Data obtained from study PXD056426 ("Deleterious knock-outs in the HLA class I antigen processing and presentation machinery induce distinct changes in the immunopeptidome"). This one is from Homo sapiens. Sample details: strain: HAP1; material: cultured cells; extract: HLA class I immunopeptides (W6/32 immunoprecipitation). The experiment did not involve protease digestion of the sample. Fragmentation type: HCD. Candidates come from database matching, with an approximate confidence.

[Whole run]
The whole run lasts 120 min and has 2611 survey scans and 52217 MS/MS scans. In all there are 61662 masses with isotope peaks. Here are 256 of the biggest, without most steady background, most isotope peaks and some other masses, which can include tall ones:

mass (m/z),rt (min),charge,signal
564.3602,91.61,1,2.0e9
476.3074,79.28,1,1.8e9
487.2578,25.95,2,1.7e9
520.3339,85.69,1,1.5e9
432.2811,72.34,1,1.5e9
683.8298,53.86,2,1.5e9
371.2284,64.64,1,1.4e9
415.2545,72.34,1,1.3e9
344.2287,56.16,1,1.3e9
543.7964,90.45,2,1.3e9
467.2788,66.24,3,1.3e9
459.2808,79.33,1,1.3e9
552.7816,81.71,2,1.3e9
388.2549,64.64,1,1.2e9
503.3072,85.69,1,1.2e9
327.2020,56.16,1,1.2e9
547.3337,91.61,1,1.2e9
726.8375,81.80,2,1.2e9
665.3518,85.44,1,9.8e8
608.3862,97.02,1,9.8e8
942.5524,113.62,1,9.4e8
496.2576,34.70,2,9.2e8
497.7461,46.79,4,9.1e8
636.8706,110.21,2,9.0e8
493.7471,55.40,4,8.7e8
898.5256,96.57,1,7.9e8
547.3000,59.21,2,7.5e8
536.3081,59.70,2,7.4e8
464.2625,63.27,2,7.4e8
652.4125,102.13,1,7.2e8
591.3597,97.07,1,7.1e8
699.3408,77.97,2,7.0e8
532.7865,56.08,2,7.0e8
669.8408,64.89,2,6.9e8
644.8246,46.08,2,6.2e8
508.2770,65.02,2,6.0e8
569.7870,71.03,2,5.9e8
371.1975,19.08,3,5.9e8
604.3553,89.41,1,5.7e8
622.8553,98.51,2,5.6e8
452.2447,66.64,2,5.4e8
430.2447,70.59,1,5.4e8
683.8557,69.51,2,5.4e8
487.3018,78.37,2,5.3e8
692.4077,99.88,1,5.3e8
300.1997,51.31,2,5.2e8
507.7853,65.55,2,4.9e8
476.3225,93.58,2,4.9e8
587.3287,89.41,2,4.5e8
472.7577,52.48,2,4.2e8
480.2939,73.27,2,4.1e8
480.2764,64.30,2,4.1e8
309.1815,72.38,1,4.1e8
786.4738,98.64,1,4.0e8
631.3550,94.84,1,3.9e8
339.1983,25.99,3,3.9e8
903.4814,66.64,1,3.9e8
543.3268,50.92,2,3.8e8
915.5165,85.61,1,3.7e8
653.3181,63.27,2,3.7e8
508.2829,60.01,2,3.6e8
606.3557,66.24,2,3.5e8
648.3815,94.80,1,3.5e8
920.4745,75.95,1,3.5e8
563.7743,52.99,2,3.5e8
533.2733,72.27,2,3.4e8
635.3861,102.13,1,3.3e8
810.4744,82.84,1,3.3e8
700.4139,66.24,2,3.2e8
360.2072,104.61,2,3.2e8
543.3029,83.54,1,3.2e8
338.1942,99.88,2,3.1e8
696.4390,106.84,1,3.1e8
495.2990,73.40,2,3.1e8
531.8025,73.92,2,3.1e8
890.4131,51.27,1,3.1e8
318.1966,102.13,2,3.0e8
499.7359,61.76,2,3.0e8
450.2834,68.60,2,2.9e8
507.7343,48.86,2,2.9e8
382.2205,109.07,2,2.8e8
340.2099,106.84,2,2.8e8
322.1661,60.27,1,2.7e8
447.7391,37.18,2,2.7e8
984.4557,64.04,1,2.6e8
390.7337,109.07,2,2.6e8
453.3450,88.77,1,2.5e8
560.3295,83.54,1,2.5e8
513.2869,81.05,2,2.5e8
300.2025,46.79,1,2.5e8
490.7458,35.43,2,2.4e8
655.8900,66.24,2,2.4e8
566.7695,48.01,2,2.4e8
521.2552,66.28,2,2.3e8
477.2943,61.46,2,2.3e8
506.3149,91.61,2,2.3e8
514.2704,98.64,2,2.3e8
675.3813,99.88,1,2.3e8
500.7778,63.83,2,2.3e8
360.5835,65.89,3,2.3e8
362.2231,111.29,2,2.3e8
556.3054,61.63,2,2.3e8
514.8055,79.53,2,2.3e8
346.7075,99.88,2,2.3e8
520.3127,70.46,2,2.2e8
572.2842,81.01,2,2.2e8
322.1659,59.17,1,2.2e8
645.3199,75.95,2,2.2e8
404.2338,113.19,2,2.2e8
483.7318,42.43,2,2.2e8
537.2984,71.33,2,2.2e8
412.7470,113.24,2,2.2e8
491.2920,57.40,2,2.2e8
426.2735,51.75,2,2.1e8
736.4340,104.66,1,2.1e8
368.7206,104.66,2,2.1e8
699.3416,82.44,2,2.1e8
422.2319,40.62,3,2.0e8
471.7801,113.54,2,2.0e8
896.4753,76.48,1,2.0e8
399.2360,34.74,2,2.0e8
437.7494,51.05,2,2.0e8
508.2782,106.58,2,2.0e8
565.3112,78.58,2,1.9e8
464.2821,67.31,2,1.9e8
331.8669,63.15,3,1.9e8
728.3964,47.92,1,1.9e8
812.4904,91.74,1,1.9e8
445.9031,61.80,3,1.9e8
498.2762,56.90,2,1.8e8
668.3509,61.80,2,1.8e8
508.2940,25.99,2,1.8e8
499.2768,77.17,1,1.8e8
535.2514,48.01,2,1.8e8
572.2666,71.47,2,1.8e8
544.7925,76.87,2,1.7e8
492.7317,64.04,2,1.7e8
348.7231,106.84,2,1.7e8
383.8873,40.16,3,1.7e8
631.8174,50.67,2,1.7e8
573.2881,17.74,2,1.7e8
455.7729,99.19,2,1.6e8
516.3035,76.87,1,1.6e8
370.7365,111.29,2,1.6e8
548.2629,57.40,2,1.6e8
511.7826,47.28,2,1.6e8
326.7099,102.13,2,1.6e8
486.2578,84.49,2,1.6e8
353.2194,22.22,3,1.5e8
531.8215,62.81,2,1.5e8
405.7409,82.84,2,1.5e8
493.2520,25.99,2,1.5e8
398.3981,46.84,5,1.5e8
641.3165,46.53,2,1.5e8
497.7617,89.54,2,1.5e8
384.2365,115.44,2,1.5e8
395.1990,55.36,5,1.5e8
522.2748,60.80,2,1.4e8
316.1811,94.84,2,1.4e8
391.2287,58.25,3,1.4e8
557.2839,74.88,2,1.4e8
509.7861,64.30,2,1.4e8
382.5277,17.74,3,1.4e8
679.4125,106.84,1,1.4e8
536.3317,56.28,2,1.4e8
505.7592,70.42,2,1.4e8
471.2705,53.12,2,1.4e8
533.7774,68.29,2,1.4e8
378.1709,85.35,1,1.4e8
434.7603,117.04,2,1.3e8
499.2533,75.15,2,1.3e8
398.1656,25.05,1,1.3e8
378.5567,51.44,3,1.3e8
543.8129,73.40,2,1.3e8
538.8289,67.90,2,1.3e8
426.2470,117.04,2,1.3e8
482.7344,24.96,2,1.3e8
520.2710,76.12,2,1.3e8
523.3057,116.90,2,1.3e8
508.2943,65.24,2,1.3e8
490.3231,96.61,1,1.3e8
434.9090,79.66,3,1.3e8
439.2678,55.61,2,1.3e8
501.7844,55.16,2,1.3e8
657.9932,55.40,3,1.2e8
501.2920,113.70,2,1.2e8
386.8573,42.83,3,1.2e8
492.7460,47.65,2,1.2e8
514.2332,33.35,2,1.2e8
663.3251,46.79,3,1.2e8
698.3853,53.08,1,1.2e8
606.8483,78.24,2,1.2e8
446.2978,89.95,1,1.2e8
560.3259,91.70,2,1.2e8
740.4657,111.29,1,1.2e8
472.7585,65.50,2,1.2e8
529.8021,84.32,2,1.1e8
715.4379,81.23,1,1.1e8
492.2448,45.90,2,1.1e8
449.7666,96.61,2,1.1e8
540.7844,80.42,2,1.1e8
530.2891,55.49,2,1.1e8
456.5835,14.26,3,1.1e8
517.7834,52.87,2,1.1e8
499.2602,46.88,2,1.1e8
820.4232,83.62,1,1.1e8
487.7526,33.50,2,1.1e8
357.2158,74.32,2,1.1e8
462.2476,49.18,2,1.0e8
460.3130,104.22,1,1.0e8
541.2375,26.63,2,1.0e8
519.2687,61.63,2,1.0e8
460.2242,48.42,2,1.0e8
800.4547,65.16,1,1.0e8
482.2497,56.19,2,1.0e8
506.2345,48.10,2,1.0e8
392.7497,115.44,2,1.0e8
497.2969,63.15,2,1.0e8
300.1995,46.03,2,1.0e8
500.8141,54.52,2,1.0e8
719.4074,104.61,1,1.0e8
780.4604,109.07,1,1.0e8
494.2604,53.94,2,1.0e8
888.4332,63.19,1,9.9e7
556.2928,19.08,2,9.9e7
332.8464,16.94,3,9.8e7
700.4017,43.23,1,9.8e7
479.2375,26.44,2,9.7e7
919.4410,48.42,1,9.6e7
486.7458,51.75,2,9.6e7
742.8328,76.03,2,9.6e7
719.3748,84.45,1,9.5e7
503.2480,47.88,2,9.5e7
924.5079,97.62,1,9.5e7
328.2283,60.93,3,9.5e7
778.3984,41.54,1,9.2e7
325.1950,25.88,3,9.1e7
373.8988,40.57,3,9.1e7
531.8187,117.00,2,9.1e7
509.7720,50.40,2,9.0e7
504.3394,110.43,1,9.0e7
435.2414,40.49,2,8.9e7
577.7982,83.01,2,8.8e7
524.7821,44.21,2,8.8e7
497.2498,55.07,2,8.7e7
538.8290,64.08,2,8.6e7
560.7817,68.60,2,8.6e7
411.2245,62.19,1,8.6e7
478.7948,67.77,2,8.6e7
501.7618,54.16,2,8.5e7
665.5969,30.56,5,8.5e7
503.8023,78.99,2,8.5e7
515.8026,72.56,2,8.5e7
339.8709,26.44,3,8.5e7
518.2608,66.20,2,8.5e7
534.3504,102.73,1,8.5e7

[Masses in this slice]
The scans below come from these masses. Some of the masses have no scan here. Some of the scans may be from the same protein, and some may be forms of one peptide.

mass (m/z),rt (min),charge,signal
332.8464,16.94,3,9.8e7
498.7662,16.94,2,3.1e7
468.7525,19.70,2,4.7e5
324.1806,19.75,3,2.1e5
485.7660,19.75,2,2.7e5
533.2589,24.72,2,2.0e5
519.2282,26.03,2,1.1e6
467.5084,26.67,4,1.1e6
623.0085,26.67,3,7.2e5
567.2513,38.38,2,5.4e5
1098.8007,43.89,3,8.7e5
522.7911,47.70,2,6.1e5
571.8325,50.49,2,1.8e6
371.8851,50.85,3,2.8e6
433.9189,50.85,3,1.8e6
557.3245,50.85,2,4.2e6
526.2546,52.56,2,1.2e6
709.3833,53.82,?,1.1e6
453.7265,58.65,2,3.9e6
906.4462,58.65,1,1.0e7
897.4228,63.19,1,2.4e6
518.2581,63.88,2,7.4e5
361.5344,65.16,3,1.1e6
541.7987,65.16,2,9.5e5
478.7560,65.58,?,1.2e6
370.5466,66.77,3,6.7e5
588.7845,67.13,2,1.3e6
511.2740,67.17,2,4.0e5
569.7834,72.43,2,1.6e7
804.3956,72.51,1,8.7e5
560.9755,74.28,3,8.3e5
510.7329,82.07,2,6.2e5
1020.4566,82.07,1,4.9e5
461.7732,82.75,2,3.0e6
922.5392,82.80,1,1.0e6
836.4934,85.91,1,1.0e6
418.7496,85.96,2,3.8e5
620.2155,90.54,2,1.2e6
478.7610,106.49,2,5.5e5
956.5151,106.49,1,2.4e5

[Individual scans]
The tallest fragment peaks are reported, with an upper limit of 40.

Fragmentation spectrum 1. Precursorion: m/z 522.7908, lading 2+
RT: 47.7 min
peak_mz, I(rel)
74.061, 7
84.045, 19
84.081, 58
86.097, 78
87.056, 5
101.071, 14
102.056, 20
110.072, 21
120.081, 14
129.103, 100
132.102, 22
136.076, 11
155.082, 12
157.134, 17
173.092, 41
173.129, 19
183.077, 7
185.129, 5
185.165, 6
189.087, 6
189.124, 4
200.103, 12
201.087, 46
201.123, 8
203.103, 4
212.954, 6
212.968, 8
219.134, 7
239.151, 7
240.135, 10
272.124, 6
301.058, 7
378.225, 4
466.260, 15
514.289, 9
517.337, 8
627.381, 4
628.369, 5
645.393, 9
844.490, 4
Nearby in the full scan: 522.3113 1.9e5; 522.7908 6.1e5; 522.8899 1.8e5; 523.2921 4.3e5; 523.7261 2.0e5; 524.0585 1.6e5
Peaks accounted for:
immonium E-18	84.045
immonium K-17	84.081
immonium L/I	86.097
immonium Q	101.071
immonium E	102.056
y1	132.102
a2	173.092
b2-18	183.077
b2	201.087
y2-18	201.123
y2	219.134
b3	272.124
y7-18^2	378.225
y5	517.337
y6-18	627.381
y6-17	628.369
y6	645.393
y8	844.490
Ranking: {"AEAQQKLGSL": 0.99}
Source protein: Hsp90 co-chaperone Cdc37-like 1 (CDC37L1, Q7L3B6)

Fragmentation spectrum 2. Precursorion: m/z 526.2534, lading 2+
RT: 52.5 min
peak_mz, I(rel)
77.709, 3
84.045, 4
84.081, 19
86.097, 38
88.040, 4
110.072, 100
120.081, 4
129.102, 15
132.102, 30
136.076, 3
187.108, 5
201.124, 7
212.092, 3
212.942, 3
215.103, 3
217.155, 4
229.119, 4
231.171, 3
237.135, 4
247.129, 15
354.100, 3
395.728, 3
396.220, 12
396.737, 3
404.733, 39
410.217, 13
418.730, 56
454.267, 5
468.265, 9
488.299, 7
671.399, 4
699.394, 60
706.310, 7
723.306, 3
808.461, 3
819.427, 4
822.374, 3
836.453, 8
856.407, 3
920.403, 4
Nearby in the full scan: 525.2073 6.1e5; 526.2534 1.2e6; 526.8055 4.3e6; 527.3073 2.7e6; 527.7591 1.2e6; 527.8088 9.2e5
Peaks accounted for:
immonium E-18	84.045
immonium K-17	84.081
immonium L/I	86.097
immonium D	88.040
y1	132.102
y2-18	229.119
y2	247.129
b6	706.310
b8-64	856.407
b8	920.403
Ranking: {"KEM[+15.9949]VSDVDL": 0.90}
Source protein: Leucine-rich repeat-containing protein 40 (LRRC40, Q9H9A6)

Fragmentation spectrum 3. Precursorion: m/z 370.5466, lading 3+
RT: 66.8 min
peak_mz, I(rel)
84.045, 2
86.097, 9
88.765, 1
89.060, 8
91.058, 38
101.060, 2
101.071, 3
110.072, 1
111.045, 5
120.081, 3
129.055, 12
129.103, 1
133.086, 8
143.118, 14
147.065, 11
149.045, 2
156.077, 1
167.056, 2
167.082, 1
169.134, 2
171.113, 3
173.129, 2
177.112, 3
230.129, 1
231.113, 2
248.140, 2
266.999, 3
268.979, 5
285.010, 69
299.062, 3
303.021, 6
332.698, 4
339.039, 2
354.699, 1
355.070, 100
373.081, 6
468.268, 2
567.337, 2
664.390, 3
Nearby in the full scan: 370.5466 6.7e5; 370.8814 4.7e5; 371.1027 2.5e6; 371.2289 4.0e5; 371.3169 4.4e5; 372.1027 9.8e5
Peaks accounted for:
immonium Q-17	84.045
immonium L/I	86.097
immonium Q	101.071
immonium H	110.072
immonium F	120.081
a2	143.118
y1	156.077
b2	171.113
y6^2	332.698
y4	468.268
y5	567.337
y6	664.390
Ranking: {"GLQFPVGRVH": 0.90}
Source protein: Histone H2A type 1-C (H2AC6, Q93077) (or a close relative)

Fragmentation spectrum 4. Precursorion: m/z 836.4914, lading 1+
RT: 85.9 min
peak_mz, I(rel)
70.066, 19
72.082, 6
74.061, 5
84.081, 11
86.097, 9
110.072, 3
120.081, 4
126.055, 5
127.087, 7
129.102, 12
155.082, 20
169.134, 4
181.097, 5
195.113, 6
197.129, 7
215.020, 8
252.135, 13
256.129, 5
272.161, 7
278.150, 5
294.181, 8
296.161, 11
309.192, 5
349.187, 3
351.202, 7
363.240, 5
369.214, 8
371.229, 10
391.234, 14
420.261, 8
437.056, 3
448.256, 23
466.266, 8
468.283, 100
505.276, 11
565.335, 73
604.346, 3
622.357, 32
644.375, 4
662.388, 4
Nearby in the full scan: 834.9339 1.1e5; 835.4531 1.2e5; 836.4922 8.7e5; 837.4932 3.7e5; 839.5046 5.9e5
Peaks accounted for:
immonium P	70.066
immonium V	72.082
a1	74.061
immonium L/I	86.097
int. PG-28	127.087
int. PG	155.082
y2-18	197.129
int. PGP	252.135
y3	272.161
b4-18	351.202
b4	369.214
y4	371.229
b5-18	448.256
b5	466.266
y5	468.283
b6	565.335
b7-18	604.346
b7	622.357
Ranking: {"TLPGPVGVP": 0.98}
Source protein: Collagen alpha-2(IV) chain (COL4A2, P08572)

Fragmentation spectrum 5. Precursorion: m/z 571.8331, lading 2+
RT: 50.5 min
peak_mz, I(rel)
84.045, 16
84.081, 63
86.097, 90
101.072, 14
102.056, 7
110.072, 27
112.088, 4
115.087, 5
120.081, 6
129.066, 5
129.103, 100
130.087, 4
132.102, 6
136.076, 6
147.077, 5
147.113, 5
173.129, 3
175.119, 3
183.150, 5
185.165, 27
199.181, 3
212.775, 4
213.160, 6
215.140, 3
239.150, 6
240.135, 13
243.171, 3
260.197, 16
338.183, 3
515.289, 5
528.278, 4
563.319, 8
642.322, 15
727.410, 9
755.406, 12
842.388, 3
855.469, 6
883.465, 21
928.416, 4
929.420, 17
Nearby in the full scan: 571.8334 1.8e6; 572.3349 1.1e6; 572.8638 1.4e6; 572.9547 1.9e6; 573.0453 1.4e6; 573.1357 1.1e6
Peaks accounted for:
immonium E-18	84.045
immonium K-17	84.081
immonium L/I	86.097
immonium Q	101.072
immonium E	102.056
immonium R-17	112.088
y1	132.102
y2-17	243.171
y2	260.197
b4	528.278
prec-17^2	563.319
b5	642.322
a6	727.410
b6	755.406
a7	855.469
b7	883.465
Ranking: {"RELENLQKL": 0.99}
Source protein: Leucine-rich repeat-containing protein 40 (LRRC40, Q9H9A6)

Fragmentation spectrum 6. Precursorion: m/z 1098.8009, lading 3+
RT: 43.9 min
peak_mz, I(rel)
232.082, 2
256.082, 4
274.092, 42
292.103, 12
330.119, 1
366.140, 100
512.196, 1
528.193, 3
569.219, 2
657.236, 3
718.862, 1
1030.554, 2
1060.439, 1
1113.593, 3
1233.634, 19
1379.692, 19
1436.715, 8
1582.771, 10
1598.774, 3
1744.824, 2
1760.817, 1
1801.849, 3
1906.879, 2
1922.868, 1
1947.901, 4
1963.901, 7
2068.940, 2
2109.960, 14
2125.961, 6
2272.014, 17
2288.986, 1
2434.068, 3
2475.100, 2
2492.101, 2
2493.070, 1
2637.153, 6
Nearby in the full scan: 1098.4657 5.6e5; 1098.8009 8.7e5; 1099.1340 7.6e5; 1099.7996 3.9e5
Peaks accounted for: no ion series assigned
Ranking: no reliable match

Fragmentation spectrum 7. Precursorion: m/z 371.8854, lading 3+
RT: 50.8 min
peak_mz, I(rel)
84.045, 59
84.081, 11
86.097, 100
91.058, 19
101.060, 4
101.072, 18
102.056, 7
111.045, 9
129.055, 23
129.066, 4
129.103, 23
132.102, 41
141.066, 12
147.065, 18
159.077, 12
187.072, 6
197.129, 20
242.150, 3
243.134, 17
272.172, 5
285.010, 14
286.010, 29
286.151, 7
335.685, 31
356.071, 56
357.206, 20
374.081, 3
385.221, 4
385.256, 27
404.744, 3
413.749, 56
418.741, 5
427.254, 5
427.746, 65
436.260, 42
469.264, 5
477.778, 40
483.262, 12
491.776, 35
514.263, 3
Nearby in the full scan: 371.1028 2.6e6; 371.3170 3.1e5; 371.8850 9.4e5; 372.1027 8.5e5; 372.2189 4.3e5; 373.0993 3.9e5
Peaks accounted for:
immonium E-18	84.045
immonium L/I	86.097
immonium Q	101.072
immonium E	102.056
y1	132.102
y2-18	242.150
y2-17	243.134
b2	286.151
b5^2	335.685
b3	385.221
b7-18^2	418.741
y4-17	427.254
b7^2	427.746
b8-17^2	483.262
b8^2	491.776
b4	514.263
Ranking: {"REVERALQL": 0.99}
Source protein: Protein fem-1 homolog A (FEM1A, Q9BSK4)

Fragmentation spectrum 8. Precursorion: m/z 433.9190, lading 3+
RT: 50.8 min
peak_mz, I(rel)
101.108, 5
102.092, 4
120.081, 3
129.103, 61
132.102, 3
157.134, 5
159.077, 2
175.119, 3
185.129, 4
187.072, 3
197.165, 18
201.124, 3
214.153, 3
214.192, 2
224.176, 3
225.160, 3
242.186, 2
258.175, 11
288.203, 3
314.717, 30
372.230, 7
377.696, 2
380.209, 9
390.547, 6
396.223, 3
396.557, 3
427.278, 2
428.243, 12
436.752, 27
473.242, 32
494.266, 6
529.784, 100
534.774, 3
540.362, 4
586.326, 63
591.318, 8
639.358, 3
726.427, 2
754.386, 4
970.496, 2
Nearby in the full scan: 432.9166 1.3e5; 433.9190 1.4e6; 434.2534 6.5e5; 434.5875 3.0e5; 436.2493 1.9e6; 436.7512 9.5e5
Peaks accounted for:
a1	101.108
y1	132.102
int. IA-28	157.134
int. AD-28	159.077
int. IA	185.129
int. AD	187.072
a2	214.192
b2-18	224.176
b2-17	225.160
b2	242.186
y2	288.203
y5^2	314.717
y6^2	372.230
y3-17	427.278
y7^2	436.752
y8^2	494.266
y9^2	529.784
y4-17	540.362
y10^2	586.326
y6-17	726.427
y8-17	970.496
Ranking: {"KIADEDALRRI": 0.99}
Source protein: E3 ubiquitin-protein ligase BRE1B (RNF40, O75150)

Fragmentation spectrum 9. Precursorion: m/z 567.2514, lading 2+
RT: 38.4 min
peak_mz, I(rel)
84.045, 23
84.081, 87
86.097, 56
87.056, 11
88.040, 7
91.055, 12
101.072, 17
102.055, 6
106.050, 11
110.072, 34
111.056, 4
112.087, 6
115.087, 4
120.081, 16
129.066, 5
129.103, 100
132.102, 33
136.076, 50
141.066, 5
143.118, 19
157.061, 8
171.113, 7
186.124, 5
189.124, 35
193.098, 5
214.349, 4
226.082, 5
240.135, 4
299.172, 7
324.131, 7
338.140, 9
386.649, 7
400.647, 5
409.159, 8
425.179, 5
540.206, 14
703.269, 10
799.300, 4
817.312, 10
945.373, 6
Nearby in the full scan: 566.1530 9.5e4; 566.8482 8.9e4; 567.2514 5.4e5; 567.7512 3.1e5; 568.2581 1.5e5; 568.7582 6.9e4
Peaks accounted for:
immonium E-18	84.045
immonium L/I	86.097
immonium N	87.056
immonium D	88.040
immonium Q	101.072
immonium E	102.055
immonium H	110.072
y1	132.102
immonium Y	136.076
y2-18	171.113
y2	189.124
y3-18	299.172
b3	324.131
b7-17^2	400.647
b7^2	409.159
b4	425.179
b5	540.206
b6	703.269
b7-18	799.300
b7	817.312
b8	945.373
Ranking: {"GEHTDYNQGL": 0.99}
Source protein: Galactokinase (GALK1, P51570)

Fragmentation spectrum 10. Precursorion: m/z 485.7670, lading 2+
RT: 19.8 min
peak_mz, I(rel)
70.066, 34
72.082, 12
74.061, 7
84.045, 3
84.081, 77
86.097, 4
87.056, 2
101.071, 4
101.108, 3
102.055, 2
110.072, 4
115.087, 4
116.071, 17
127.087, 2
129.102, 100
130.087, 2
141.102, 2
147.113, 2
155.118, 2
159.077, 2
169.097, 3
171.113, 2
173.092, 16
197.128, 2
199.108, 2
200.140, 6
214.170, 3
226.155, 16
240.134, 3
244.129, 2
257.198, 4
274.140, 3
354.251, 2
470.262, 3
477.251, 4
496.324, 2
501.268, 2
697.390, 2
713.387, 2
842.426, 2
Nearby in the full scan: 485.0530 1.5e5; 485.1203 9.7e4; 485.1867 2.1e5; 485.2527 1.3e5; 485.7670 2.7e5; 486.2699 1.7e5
Peaks accounted for:
immonium P	70.066
immonium V	72.082
immonium T	74.061
immonium E-18	84.045
immonium K-17	84.081
a1	101.108
immonium E	102.055
y1	116.071
y2	173.092
b2-18	240.134
y3	274.140
y5	470.262
prec-17^2	477.251
b4	501.268
b6	697.390
y7	713.387
y8	842.426
Ranking: {"KEDKPVTGP": 0.99}
Source protein: Cyclic AMP-dependent transcription factor ATF-6 alpha (ATF6, P18850)

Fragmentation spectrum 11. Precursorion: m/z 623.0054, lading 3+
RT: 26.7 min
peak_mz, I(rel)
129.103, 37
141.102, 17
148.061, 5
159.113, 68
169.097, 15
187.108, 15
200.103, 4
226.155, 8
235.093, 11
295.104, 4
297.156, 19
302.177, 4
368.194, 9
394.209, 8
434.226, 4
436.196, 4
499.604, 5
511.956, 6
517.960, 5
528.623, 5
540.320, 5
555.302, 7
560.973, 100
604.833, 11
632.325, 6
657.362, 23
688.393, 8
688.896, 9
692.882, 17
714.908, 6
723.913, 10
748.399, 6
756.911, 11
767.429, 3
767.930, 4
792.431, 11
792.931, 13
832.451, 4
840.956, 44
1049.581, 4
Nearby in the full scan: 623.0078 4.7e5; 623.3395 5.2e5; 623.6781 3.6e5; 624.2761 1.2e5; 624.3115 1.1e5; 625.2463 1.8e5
Peaks accounted for:
y1	148.061
a2	159.113
b2-18	169.097
b2	187.108
int. AQ	200.103
int. PK	226.155
y2	235.093
int. PAQ	297.156
int. PAQA	368.194
y4	434.226
y15^3	528.623
y16^3	560.973
y6	632.325
y12^2	657.362
y13^2	692.882
y14-17^2	748.399
y14^2	756.911
y15^2	792.431
y15^2 M+1	792.931
y16^2	840.956
Ranking: {"SVPAQAPKRTQAPTKASE": 0.90}
Source protein: Large ribosomal subunit protein eL29 (RPL29, P47914)

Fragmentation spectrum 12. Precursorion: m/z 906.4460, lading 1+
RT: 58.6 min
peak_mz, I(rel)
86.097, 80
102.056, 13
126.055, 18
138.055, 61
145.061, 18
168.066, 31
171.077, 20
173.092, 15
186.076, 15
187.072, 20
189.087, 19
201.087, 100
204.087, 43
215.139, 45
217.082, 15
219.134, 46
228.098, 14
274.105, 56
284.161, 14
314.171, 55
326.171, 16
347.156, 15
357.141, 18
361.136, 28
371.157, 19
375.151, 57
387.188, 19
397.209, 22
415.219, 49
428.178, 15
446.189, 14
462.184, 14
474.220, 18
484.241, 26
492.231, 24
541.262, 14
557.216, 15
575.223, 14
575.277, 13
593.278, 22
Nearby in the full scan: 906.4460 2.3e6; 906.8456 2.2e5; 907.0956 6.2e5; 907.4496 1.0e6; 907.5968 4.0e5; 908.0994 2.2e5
Peaks accounted for:
immonium L/I	86.097
immonium E	102.056
int. SG	145.061
int. TS-18	171.077
a2	173.092
int. GE	187.072
int. TS	189.087
b2	201.087
int. IT	215.139
int. ES	217.082
y2	219.134
int. SGE	274.105
b3	314.171
int. SGES	361.136
int. TSGE	375.151
y4-18	387.188
b4-18	397.209
b4	415.219
y5-18	474.220
b5-18	484.241
y5	492.231
b6-18	541.262
y6	593.278
Ranking: {"AEITSGESL": 0.99}
Source protein: RING finger protein 215 (RNF215, Q9Y6U7)

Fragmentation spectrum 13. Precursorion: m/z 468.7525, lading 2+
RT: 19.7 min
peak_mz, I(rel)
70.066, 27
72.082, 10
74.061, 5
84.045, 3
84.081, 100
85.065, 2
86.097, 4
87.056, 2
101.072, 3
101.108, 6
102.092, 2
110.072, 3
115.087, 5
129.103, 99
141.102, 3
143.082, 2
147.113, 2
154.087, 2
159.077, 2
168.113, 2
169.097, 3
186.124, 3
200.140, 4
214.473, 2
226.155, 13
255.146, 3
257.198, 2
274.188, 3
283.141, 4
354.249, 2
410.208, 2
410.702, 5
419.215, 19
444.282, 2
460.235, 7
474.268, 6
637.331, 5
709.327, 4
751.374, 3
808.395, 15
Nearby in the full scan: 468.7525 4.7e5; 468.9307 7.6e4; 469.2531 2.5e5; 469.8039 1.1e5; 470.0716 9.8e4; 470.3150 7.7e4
Peaks accounted for:
immonium V	72.082
immonium E-18	84.045
immonium K-17	84.081
immonium N	87.056
a1	101.108
b2-18	168.113
b2-17	169.097
b2	186.124
y2	274.188
b3-17	283.141
b7^2	410.208
prec-17^2	460.235
y4	474.268
y5	637.331
y6	751.374
y7	808.395
Ranking: {"KGNYAERV": 0.99}
Source protein: Histone H2A type 1-C (H2AC6, Q93077) (or a close relative)

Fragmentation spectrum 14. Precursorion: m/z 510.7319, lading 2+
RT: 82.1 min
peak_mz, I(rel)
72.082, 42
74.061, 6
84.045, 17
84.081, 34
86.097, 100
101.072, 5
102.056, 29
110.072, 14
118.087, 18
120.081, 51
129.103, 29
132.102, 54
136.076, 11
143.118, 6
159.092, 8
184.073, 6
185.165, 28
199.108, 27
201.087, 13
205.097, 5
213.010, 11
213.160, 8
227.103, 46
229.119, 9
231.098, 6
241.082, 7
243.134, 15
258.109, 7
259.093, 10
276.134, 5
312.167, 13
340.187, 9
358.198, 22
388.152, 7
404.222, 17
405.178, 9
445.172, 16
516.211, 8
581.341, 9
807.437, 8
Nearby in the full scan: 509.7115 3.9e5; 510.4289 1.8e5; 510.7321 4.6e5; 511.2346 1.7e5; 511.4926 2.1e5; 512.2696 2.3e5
Peaks accounted for:
immonium E-18	84.045
immonium L/I	86.097
a1	102.056
immonium F	120.081
y1	132.102
int. EP-28	199.108
int. AE	201.087
int. FG	205.097
int. EP	227.103
a2	231.098
b2-18	241.082
y2-18	243.134
int. GAE	258.109
b2	259.093
int. FGA	276.134
y3-18	340.187
y3	358.198
b3-18	388.152
int. EFGA	405.178
b4-18	445.172
b5-18	516.211
Ranking: {"EEFGAEPEL": 0.90}
Source protein: Galactokinase (GALK1, P51570)

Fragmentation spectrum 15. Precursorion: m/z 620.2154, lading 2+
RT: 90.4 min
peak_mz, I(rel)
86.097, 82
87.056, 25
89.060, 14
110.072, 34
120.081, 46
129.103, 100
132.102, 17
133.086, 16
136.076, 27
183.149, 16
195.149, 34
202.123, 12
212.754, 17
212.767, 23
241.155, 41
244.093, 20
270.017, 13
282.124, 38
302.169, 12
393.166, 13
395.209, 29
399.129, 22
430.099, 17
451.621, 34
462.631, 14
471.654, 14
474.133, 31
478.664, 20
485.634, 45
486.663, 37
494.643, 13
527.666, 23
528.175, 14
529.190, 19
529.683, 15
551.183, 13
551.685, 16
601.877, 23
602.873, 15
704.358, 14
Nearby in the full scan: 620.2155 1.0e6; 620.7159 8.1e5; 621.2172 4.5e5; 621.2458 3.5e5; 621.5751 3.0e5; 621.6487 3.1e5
Peaks accounted for: no ion series assigned
Ranking: unassigned

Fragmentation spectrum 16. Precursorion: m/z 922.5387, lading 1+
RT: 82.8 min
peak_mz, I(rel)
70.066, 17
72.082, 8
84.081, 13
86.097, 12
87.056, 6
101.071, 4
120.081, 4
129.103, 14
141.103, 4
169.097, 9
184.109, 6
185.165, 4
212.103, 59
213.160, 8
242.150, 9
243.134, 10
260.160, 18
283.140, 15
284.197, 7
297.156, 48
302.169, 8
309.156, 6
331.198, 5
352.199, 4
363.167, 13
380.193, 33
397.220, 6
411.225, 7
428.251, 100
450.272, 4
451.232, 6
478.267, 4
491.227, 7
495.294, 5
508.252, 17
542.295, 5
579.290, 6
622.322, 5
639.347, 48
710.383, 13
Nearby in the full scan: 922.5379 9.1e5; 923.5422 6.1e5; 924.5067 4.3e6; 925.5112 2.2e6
Peaks accounted for:
immonium P	70.066
immonium V	72.082
immonium L/I	86.097
immonium N	87.056
immonium Q	101.071
int. AP-28	141.103
int. AP	169.097
int. PN-28	184.109
a2	185.165
int. PN	212.103
b2	213.160
y2-18	242.150
y2	260.160
int. APN	283.140
b3	284.197
int. PAQ	297.156
int. PNP	309.156
y3	331.198
int. APNP	380.193
y4-17	411.225
y4	428.251
b5-17	478.267
b5	495.294
int. PNPAQ	508.252
y5	542.295
y6-17	622.322
y6	639.347
y7	710.383
Ranking: {"VIAPNPAQL": 0.95}
Source protein: Transcriptional repressor p66-beta (GATAD2B, Q8WXI9)

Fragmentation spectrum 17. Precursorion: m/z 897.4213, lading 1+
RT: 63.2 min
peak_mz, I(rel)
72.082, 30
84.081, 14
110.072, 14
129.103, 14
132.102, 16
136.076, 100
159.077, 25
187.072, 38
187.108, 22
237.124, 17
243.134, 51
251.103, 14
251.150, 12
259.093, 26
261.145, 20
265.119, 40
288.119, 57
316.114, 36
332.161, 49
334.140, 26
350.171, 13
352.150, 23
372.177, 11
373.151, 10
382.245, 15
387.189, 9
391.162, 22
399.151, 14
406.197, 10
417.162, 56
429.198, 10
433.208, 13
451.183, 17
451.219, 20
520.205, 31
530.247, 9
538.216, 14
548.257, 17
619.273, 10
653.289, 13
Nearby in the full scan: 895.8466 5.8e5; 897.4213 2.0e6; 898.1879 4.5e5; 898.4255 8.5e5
Peaks accounted for:
immonium V	72.082
y1	132.102
immonium Y	136.076
b2	187.108
y2-18	243.134
y2	261.145
int. TGE	288.119
int. GEE	316.114
int. SYT-18	334.140
b3	350.171
int. SYT	352.150
y3-18	372.177
int. TGEE	417.162
y4-18	429.198
b4-18	433.208
int. YTGE	451.183
b4	451.219
y5-18	530.247
y5	548.257
b6-18	619.273
Ranking: {"VSYTGEEL": 0.99}
Source protein: Bromodomain-containing protein 8 (BRD8, Q9H0E9)

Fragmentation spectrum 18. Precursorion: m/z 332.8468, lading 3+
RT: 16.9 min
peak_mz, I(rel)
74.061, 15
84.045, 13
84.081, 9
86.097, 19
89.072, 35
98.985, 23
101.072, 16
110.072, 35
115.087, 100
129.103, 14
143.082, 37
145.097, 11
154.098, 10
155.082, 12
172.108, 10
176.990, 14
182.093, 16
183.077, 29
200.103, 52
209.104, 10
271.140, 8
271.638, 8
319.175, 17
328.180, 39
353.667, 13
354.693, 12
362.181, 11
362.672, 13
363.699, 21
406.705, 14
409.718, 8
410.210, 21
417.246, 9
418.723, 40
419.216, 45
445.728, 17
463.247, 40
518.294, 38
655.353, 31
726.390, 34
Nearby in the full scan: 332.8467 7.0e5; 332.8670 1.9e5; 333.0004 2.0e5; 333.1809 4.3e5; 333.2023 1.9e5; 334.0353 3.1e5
Peaks accounted for:
immonium T	74.061
immonium E-18	84.045
immonium L/I	86.097
immonium Q	101.072
immonium H	110.072
a2	115.087
b2	143.082
int. AQ-28	172.108
int. AQ	200.103
int. AH	209.104
b3	271.140
y5-18^2	319.175
y5^2	328.180
y6-18^2	354.693
y6^2	363.699
y3	417.246
y7-18^2	418.723
y7-17^2	419.216
y8^2	463.247
y4	518.294
y5	655.353
y6	726.390
Ranking: {"AAQAHTREL": 0.99}
Source protein: E3 ubiquitin-protein ligase BRE1B (RNF40, O75150)

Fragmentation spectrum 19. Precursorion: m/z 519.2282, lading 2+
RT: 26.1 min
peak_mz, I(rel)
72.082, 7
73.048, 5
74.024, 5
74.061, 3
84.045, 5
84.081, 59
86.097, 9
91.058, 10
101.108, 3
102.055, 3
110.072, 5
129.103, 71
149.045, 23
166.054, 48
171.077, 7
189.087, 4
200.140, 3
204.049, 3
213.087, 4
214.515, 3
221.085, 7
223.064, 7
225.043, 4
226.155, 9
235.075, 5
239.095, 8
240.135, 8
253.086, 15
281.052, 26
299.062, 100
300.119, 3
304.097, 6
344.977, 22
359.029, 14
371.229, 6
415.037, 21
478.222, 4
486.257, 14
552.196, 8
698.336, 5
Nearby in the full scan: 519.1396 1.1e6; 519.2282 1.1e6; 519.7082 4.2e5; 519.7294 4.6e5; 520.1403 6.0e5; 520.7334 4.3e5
Peaks accounted for:
immonium E-18	84.045
immonium K-17	84.081
immonium L/I	86.097
a1	101.108
immonium E	102.055
y1	166.054
y2-64	189.087
y2-18	235.075
b2-18	240.135
y2	253.086
int. PDS	300.119
b3	371.229
b4	486.257
y5	552.196
b6	698.336
Ranking: {"KELDPDSSM[+15.9949]": 0.99}
Source protein: Bargin (BARGIN, Q6ZT62) (or a close relative)

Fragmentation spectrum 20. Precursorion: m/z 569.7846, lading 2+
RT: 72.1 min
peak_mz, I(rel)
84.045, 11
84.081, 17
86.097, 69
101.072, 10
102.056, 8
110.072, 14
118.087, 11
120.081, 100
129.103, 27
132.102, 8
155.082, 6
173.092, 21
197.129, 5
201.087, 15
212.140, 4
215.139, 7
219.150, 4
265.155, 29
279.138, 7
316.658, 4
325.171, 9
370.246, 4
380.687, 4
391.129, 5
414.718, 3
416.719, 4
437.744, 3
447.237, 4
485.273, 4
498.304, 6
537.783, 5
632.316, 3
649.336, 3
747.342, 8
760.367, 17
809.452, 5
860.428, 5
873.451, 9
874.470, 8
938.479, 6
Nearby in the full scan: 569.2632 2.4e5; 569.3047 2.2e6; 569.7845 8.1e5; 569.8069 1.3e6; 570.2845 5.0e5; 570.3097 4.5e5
Peaks accounted for:
immonium E-18	84.045
immonium L/I	86.097
immonium Q	101.072
immonium E	102.056
immonium F	120.081
y1	132.102
a2	173.092
b2	201.087
y2-64	215.139
y2	279.138
b5^2	316.658
prec-64^2	537.783
b5	632.316
b6	747.342
b7	860.428
y7	938.479
Ranking: {"AEFQRDIM[+15.9949]L": 0.99}
Source protein: Bromodomain-containing protein 8 (BRD8, Q9H0E9)

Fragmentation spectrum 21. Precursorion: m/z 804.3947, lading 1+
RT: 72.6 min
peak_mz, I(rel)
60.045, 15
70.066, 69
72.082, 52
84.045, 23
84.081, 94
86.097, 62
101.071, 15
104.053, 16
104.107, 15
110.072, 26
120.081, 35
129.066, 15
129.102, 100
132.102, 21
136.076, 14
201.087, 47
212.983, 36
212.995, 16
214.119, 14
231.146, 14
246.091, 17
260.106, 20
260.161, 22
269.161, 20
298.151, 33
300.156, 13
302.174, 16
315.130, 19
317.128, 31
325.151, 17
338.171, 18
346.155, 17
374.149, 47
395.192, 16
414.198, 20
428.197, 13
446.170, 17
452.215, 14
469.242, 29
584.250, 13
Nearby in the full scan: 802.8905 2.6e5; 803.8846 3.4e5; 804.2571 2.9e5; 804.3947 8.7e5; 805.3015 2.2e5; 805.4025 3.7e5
Peaks accounted for:
immonium V	72.082
immonium E-18	84.045
immonium L/I	86.097
immonium M	104.053
y1	132.102
b2	201.087
int. VGG	214.119
int. GGM	246.091
int. MGA	260.106
y3	260.161
b3	300.156
int. GMGA	317.128
b5	414.198
b7-18	584.250
Ranking: {"AEVGGMGAL": 0.95}
Source protein: Protein transport protein Sec61 subunit alpha isoform 2 (SEC61A2, Q9H9S3)

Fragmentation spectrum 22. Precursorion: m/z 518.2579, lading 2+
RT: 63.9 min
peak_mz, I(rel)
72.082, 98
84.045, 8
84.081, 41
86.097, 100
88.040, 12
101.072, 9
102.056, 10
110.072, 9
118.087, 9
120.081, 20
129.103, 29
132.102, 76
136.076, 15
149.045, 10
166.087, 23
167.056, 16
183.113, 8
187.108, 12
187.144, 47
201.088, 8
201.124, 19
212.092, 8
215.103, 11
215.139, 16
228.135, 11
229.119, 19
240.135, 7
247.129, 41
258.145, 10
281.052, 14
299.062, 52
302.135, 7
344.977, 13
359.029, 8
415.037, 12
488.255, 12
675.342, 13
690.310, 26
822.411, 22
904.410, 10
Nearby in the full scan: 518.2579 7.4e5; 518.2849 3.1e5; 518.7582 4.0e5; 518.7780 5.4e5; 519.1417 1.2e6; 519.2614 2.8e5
Against scan 2, this peptide measures about 15.99 Da lighter. The peaks in common include scan 2's y1 and y2. Shifted by that mass: that scan's b6 to 690.310, b8 to 904.410.
Peaks accounted for:
immonium V	72.082
immonium E-18	84.045
immonium K-17	84.081
immonium L/I	86.097
immonium D	88.040
immonium E	102.056
y1	132.102
int. VS	187.108
int. DV	215.103
y2-18	229.119
b2-18	240.135
y2	247.129
b2	258.145
int. VSD	302.135
b4	488.255
b6	690.310
b8	904.410
Ranking: {"KEMVSDVDL": 0.99}
Source protein: Leucine-rich repeat-containing protein 40 (LRRC40, Q9H9A6)

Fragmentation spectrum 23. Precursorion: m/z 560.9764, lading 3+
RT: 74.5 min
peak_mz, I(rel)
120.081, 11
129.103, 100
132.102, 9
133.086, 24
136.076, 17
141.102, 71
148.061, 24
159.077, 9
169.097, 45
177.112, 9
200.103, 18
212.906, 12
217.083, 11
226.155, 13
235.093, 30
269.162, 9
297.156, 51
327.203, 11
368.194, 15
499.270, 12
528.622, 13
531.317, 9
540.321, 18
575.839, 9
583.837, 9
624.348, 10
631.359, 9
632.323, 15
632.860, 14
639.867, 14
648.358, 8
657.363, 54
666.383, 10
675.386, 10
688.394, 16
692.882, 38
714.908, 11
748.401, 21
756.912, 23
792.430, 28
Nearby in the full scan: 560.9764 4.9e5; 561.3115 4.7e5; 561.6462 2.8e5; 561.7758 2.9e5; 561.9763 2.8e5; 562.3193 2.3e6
Compared with scan 11, the neutral mass is about 186.09 Da lighter. Recurring here: that scan's y1, y2, y6, y12^2, y13^2, y14^2, y15^2 and y15^3.
Peaks accounted for:
a2	141.102
y1	148.061
int. AS	159.077
b2	169.097
int. AQ	200.103
y2-18	217.083
int. PK	226.155
y2	235.093
a3	269.162
b3	297.156
int. PTK	327.203
b4	368.194
y15^3	528.622
b12^2	624.348
y6	632.323
y12-18^2	648.358
y12^2	657.363
b13^2	688.394
y13^2	692.882
b14-18^2	714.908
y14-17^2	748.401
y14^2	756.912
y15^2	792.430
Ranking: {"PAQAPKRTQAPTKASE": 0.99}
Source protein: Large ribosomal subunit protein eL29 (RPL29, P47914)

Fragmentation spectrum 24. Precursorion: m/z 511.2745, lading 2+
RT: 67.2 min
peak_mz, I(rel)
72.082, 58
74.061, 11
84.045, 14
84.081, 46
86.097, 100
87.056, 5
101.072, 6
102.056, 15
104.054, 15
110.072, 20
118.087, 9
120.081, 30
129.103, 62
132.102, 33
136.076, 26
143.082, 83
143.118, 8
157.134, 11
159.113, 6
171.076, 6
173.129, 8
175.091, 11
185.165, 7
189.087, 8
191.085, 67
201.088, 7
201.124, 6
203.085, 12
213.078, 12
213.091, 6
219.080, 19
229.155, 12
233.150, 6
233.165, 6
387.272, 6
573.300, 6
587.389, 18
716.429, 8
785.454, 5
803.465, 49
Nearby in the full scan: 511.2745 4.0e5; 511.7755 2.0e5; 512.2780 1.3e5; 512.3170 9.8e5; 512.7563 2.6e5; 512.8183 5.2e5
Peaks accounted for:
immonium V	72.082
immonium T	74.061
immonium E-18	84.045
immonium L/I	86.097
immonium E	102.056
immonium M	104.054
y1	118.087
int. TV-28	173.129
a2	191.085
int. TV	201.124
b2	219.080
y3	387.272
y5	587.389
y6	716.429
y7-18	785.454
y7	803.465
Ranking: {"SMSETVRLV": 0.99}
Source protein: Protein ERGIC-53 (LMAN1, P49257)

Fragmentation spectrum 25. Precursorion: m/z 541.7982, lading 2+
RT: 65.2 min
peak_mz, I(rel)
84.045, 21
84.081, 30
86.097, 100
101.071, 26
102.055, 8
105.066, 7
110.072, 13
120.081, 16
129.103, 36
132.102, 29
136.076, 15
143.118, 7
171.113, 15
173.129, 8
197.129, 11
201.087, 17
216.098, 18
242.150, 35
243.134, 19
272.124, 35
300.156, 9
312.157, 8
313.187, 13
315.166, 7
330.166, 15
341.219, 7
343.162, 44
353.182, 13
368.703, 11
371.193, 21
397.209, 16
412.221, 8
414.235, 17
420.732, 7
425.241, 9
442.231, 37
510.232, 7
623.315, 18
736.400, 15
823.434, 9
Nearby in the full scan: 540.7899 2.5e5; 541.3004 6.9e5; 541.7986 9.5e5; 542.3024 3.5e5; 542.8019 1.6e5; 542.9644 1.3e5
Peaks accounted for:
immonium E-18	84.045
immonium K-17	84.081
immonium L/I	86.097
immonium Q	101.071
immonium E	102.055
immonium H	110.072
y1	132.102
y2-18	242.150
y2-17	243.134
b5^2	312.157
y3-17	330.166
b6^2	368.703
b7^2	412.221
b4	510.232
b5	623.315
b6	736.400
b7	823.434
Ranking: {"KEHDILSQL": 0.99}
Source protein: Protein mono-ADP-ribosyltransferase PARP9 (PARP9, Q8IXQ6)

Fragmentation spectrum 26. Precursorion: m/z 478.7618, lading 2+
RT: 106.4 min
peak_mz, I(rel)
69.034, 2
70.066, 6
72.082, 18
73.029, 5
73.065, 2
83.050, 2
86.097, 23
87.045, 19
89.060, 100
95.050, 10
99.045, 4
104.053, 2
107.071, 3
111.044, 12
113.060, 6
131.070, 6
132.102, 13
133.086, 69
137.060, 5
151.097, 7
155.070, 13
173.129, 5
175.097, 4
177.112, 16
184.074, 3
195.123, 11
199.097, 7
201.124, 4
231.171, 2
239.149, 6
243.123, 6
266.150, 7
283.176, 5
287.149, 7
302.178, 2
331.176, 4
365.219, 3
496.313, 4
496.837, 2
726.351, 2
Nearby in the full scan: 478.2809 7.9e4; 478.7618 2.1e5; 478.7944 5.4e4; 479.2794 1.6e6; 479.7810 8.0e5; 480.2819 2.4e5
Peaks accounted for:
immonium P	70.066
immonium V	72.082
immonium L/I	86.097
immonium M	104.053
y1	132.102
a2	173.129
b2	201.124
y2	231.171
y5	496.313
b7	726.351
Ranking: {"SLMEPPAVL": 0.95}
Source protein: Cyclin-A1 (CCNA1, P78396)

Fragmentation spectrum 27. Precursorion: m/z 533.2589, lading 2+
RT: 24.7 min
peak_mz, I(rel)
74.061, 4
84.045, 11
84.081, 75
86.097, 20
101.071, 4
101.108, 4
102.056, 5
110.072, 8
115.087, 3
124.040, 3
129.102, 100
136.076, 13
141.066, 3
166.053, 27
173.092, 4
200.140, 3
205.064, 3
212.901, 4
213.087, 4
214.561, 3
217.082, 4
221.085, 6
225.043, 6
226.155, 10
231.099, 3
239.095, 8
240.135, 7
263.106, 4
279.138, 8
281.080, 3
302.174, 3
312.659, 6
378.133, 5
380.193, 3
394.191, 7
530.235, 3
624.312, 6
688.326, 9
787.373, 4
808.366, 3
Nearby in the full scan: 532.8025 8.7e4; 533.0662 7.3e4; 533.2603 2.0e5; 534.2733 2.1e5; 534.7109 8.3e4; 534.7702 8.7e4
Peaks accounted for:
immonium T	74.061
immonium E-18	84.045
immonium K-17	84.081
immonium L/I	86.097
a1	101.108
immonium E	102.056
immonium H	110.072
immonium Y	136.076
y1	166.053
b2-18	240.135
y2	279.138
b6^2	312.659
b7^2	394.191
b6	624.312
b7	787.373
y7	808.366
Ranking: {"KEAGTHYIM[+15.9949]": 0.99}
Source protein: Zinc finger protein 335 (ZNF335, Q9H4Z2)

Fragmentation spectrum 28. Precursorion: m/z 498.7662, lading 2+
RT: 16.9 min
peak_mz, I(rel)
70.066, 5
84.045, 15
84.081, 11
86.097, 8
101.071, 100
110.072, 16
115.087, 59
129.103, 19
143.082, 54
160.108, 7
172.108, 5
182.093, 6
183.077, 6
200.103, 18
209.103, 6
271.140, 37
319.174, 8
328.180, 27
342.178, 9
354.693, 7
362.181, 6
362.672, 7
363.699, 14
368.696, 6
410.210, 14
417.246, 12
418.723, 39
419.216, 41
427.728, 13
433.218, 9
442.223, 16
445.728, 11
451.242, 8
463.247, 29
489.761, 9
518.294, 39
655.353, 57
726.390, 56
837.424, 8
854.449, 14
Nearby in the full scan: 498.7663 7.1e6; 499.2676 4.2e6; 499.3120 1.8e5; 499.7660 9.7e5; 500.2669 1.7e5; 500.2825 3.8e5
Same neutral mass as scan 18, in a different charge state and at about the same time. The peaks in common include scan 18's b3, y3, y4, y5, y5^2, y6, y6^2 and y8^2.
Peaks accounted for:
immonium E-18	84.045
immonium L/I	86.097
immonium Q	101.071
immonium H	110.072
a2	115.087
b2	143.082
int. AQ-28	172.108
int. AQ	200.103
int. AH	209.103
b3	271.140
y5-18^2	319.174
y5^2	328.180
b4	342.178
y6-18^2	354.693
y6^2	363.699
b7^2	368.696
y3	417.246
y7-18^2	418.723
y7-17^2	419.216
y7^2	427.728
b8^2	433.218
y8^2	463.247
prec-18^2	489.761
y4	518.294
y5	655.353
y6	726.390
y7-17	837.424
y7	854.449
Ranking: {"AAQAHTREL": 0.99}
Source protein: E3 ubiquitin-protein ligase BRE1B (RNF40, O75150)

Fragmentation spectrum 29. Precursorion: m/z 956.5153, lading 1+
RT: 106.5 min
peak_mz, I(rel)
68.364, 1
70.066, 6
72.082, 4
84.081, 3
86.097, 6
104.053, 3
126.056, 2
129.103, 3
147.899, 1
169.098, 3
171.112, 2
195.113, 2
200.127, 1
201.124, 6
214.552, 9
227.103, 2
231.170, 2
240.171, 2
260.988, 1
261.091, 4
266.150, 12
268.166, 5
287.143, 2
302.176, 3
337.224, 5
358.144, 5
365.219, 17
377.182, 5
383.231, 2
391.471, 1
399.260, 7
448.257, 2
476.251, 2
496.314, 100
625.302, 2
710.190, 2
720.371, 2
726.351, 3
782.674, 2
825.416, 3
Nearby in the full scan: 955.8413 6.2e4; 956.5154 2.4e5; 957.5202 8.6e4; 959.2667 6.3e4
The same neutral mass as scan 26, at another charge and at about the same time. The peaks in common include that scan's b2, b7, y2 and y5.
Peaks accounted for:
immonium P	70.066
immonium V	72.082
immonium L/I	86.097
immonium M	104.053
int. PA	169.098
int. AV	171.112
int. PP	195.113
b2	201.124
int. EP	227.103
y2	231.170
int. ME	261.091
int. PPA	266.150
int. PAV	268.166
int. MEP	358.144
int. PPAV	365.219
y4	399.260
y5	496.314
b7	726.351
b8	825.416
Ranking: {"SLMEPPAVL": 0.98}
Source protein: Cyclin-A1 (CCNA1, P78396)

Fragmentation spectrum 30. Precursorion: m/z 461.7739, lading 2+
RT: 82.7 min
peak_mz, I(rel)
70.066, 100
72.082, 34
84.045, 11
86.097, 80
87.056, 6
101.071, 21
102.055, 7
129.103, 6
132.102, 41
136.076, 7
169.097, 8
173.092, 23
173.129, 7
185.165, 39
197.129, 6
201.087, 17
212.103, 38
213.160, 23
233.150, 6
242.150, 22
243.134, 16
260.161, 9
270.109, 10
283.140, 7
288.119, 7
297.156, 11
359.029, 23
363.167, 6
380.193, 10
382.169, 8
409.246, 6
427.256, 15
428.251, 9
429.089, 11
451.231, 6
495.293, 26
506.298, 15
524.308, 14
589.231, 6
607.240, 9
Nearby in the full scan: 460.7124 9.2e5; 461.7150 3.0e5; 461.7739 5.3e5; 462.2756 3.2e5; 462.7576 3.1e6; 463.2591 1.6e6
Same neutral mass as scan 16, at another charge and at about the same time. Recurring here: that scan's b2, b5, y2 and y4.
Peaks accounted for:
immonium P	70.066
immonium V	72.082
immonium Q-17	84.045
immonium L/I	86.097
immonium N	87.056
immonium Q	101.071
y1	132.102
int. AP	169.097
a2	185.165
int. PN	212.103
b2	213.160
y2-18	242.150
y2-17	243.134
y2	260.161
int. APN	283.140
int. PAQ	297.156
int. APNP	380.193
y4	428.251
b5	495.293
Ranking: {"VIAPNPAQL": 0.90}
Source protein: Transcriptional repressor p66-beta (GATAD2B, Q8WXI9)

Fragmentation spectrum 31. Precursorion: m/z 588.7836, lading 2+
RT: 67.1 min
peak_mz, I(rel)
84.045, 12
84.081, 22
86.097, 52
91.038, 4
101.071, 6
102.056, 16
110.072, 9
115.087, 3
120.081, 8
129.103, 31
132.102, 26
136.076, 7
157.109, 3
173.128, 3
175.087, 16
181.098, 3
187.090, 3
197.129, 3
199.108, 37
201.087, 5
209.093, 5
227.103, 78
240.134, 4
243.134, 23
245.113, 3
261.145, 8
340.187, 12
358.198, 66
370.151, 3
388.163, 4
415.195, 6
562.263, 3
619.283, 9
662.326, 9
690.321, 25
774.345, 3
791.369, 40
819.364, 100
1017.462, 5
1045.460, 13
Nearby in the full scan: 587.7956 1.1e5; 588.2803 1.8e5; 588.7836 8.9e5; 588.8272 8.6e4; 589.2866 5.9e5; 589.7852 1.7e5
Compared with scan 14, this peptide measures about 156.10 Da heavier. Shared peaks include that scan's y1 and y3. Shifted by that mass: scan 14's b2 to 415.195 (b3 here).
Peaks accounted for:
immonium E-18	84.045
immonium L/I	86.097
immonium E	102.056
immonium F	120.081
y1	132.102
int. EP-28	199.108
int. AE	201.087
int. EP-18	209.093
int. EP	227.103
y2-18	243.134
y2	261.145
y3-18	340.187
y3	358.198
b3	415.195
b4	562.263
b5	619.283
a6	662.326
b6	690.321
a7	791.369
b7	819.364
a9	1017.462
b9	1045.460
Ranking: {"REEFGAEPEL": 0.99}
Source protein: Galactokinase (GALK1, P51570)

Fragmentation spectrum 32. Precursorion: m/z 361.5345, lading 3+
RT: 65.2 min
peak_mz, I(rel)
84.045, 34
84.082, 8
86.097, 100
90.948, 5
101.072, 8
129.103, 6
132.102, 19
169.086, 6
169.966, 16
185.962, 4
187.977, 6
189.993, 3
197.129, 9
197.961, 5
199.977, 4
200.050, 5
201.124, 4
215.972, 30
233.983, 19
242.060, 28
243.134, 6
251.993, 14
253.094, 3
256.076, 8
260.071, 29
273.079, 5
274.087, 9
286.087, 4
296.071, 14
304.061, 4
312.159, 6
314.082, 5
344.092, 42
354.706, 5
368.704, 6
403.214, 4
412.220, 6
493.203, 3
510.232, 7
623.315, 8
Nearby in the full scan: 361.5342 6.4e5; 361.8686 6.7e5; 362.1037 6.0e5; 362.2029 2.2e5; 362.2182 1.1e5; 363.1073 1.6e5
The same neutral mass as scan 25, in a different charge state and at about the same time. Recurring here: scan 25's b4, b5, b5^2, b6^2, b7^2 and y1.
Peaks accounted for:
immonium E-18	84.045
immonium K-17	84.082
immonium L/I	86.097
immonium Q	101.072
y1	132.102
y2-17	243.134
b5^2	312.159
b6^2	368.704
b7-18^2	403.214
b7^2	412.220
b4-17	493.203
b4	510.232
b5	623.315
Ranking: {"KEHDILSQL": 0.99}
Source protein: Protein mono-ADP-ribosyltransferase PARP9 (PARP9, Q8IXQ6)

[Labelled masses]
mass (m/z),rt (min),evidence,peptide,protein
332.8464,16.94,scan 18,AAQAHTREL,RNF40
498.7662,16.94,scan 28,AAQAHTREL,RNF40
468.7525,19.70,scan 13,KGNYAERV,H2AC6 (or a close relative)
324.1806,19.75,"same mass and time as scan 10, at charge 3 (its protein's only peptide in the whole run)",KEDKPVTGP,ATF6 (rests on one peptide)
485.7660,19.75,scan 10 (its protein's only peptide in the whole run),KEDKPVTGP,ATF6 (rests on one peptide)
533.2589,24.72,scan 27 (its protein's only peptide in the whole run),KEAGTHYIM[+15.9949],ZNF335 (rests on one peptide)
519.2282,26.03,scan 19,KELDPDSSM[+15.9949],BARGIN (or a close relative)
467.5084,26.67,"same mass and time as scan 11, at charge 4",SVPAQAPKRTQAPTKASE,RPL29
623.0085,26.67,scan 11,SVPAQAPKRTQAPTKASE,RPL29
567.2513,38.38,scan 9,GEHTDYNQGL,GALK1
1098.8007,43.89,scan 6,unassigned,-
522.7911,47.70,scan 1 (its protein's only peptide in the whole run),AEAQQKLGSL,CDC37L1 (rests on one peptide)
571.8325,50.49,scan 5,RELENLQKL,LRRC40
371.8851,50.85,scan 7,REVERALQL,FEM1A
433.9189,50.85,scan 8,KIADEDALRRI,RNF40
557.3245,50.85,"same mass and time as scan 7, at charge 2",REVERALQL,FEM1A
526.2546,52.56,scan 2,KEM[+15.9949]VSDVDL,LRRC40
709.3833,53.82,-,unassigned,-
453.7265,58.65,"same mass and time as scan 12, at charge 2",AEITSGESL,RNF215
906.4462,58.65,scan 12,AEITSGESL,RNF215
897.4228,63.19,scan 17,VSYTGEEL,BRD8
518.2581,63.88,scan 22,KEMVSDVDL,LRRC40
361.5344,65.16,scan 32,KEHDILSQL,PARP9
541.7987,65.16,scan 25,KEHDILSQL,PARP9
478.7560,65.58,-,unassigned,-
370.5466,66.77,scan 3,GLQFPVGRVH,H2AC6 (or a close relative)
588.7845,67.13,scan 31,REEFGAEPEL,GALK1
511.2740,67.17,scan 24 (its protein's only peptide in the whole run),SMSETVRLV,LMAN1 (rests on one peptide)
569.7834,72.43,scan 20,AEFQRDIM[+15.9949]L,BRD8
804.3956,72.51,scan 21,AEVGGMGAL,SEC61A2
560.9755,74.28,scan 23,PAQAPKRTQAPTKASE,RPL29
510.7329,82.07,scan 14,EEFGAEPEL,GALK1
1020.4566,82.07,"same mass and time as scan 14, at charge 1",EEFGAEPEL,GALK1
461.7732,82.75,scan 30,VIAPNPAQL,GATAD2B
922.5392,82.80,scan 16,VIAPNPAQL,GATAD2B
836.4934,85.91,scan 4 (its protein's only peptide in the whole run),TLPGPVGVP,COL4A2 (rests on one peptide)
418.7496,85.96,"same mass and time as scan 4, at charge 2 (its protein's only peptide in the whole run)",TLPGPVGVP,COL4A2 (rests on one peptide)
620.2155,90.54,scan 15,unassigned,-
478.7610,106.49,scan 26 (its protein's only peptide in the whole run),SLMEPPAVL,CCNA1 (rests on one peptide)
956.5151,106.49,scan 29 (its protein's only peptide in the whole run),SLMEPPAVL,CCNA1 (rests on one peptide)

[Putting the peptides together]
- Scans 2, 5 and 22: 2 peptides of Leucine-rich repeat-containing protein 40 (LRRC40, Q9H9A6). These scans cover residues 125-133 and 448-456 of its 602 residues.
- Scans 3 and 13: 2 peptides of Histone H2A type 1-C (H2AC6, Q93077). These scans cover residues 23-32 and 37-44 of its 130 residues. Each could also come from a close relative.
- Scans 8, 18 and 28: 2 peptides of E3 ubiquitin-protein ligase BRE1B (RNF40, O75150). These scans cover residues 225-233 and 720-730 of its 1001 residues.
- Scans 9, 14 and 31: 3 peptides of Galactokinase (GALK1, P51570). These scans cover residues 21-30 and 42-51 of its 392 residues.
- Scans 11 and 23: 2 peptides of Large ribosomal subunit protein eL29 (RPL29, P47914). These scans cover residues 142-159 of its 159 residues.
- Scans 17 and 20: 2 peptides of Bromodomain-containing protein 8 (BRD8, Q9H0E9). These scans cover residues 404-411 and 770-778 of its 1235 residues.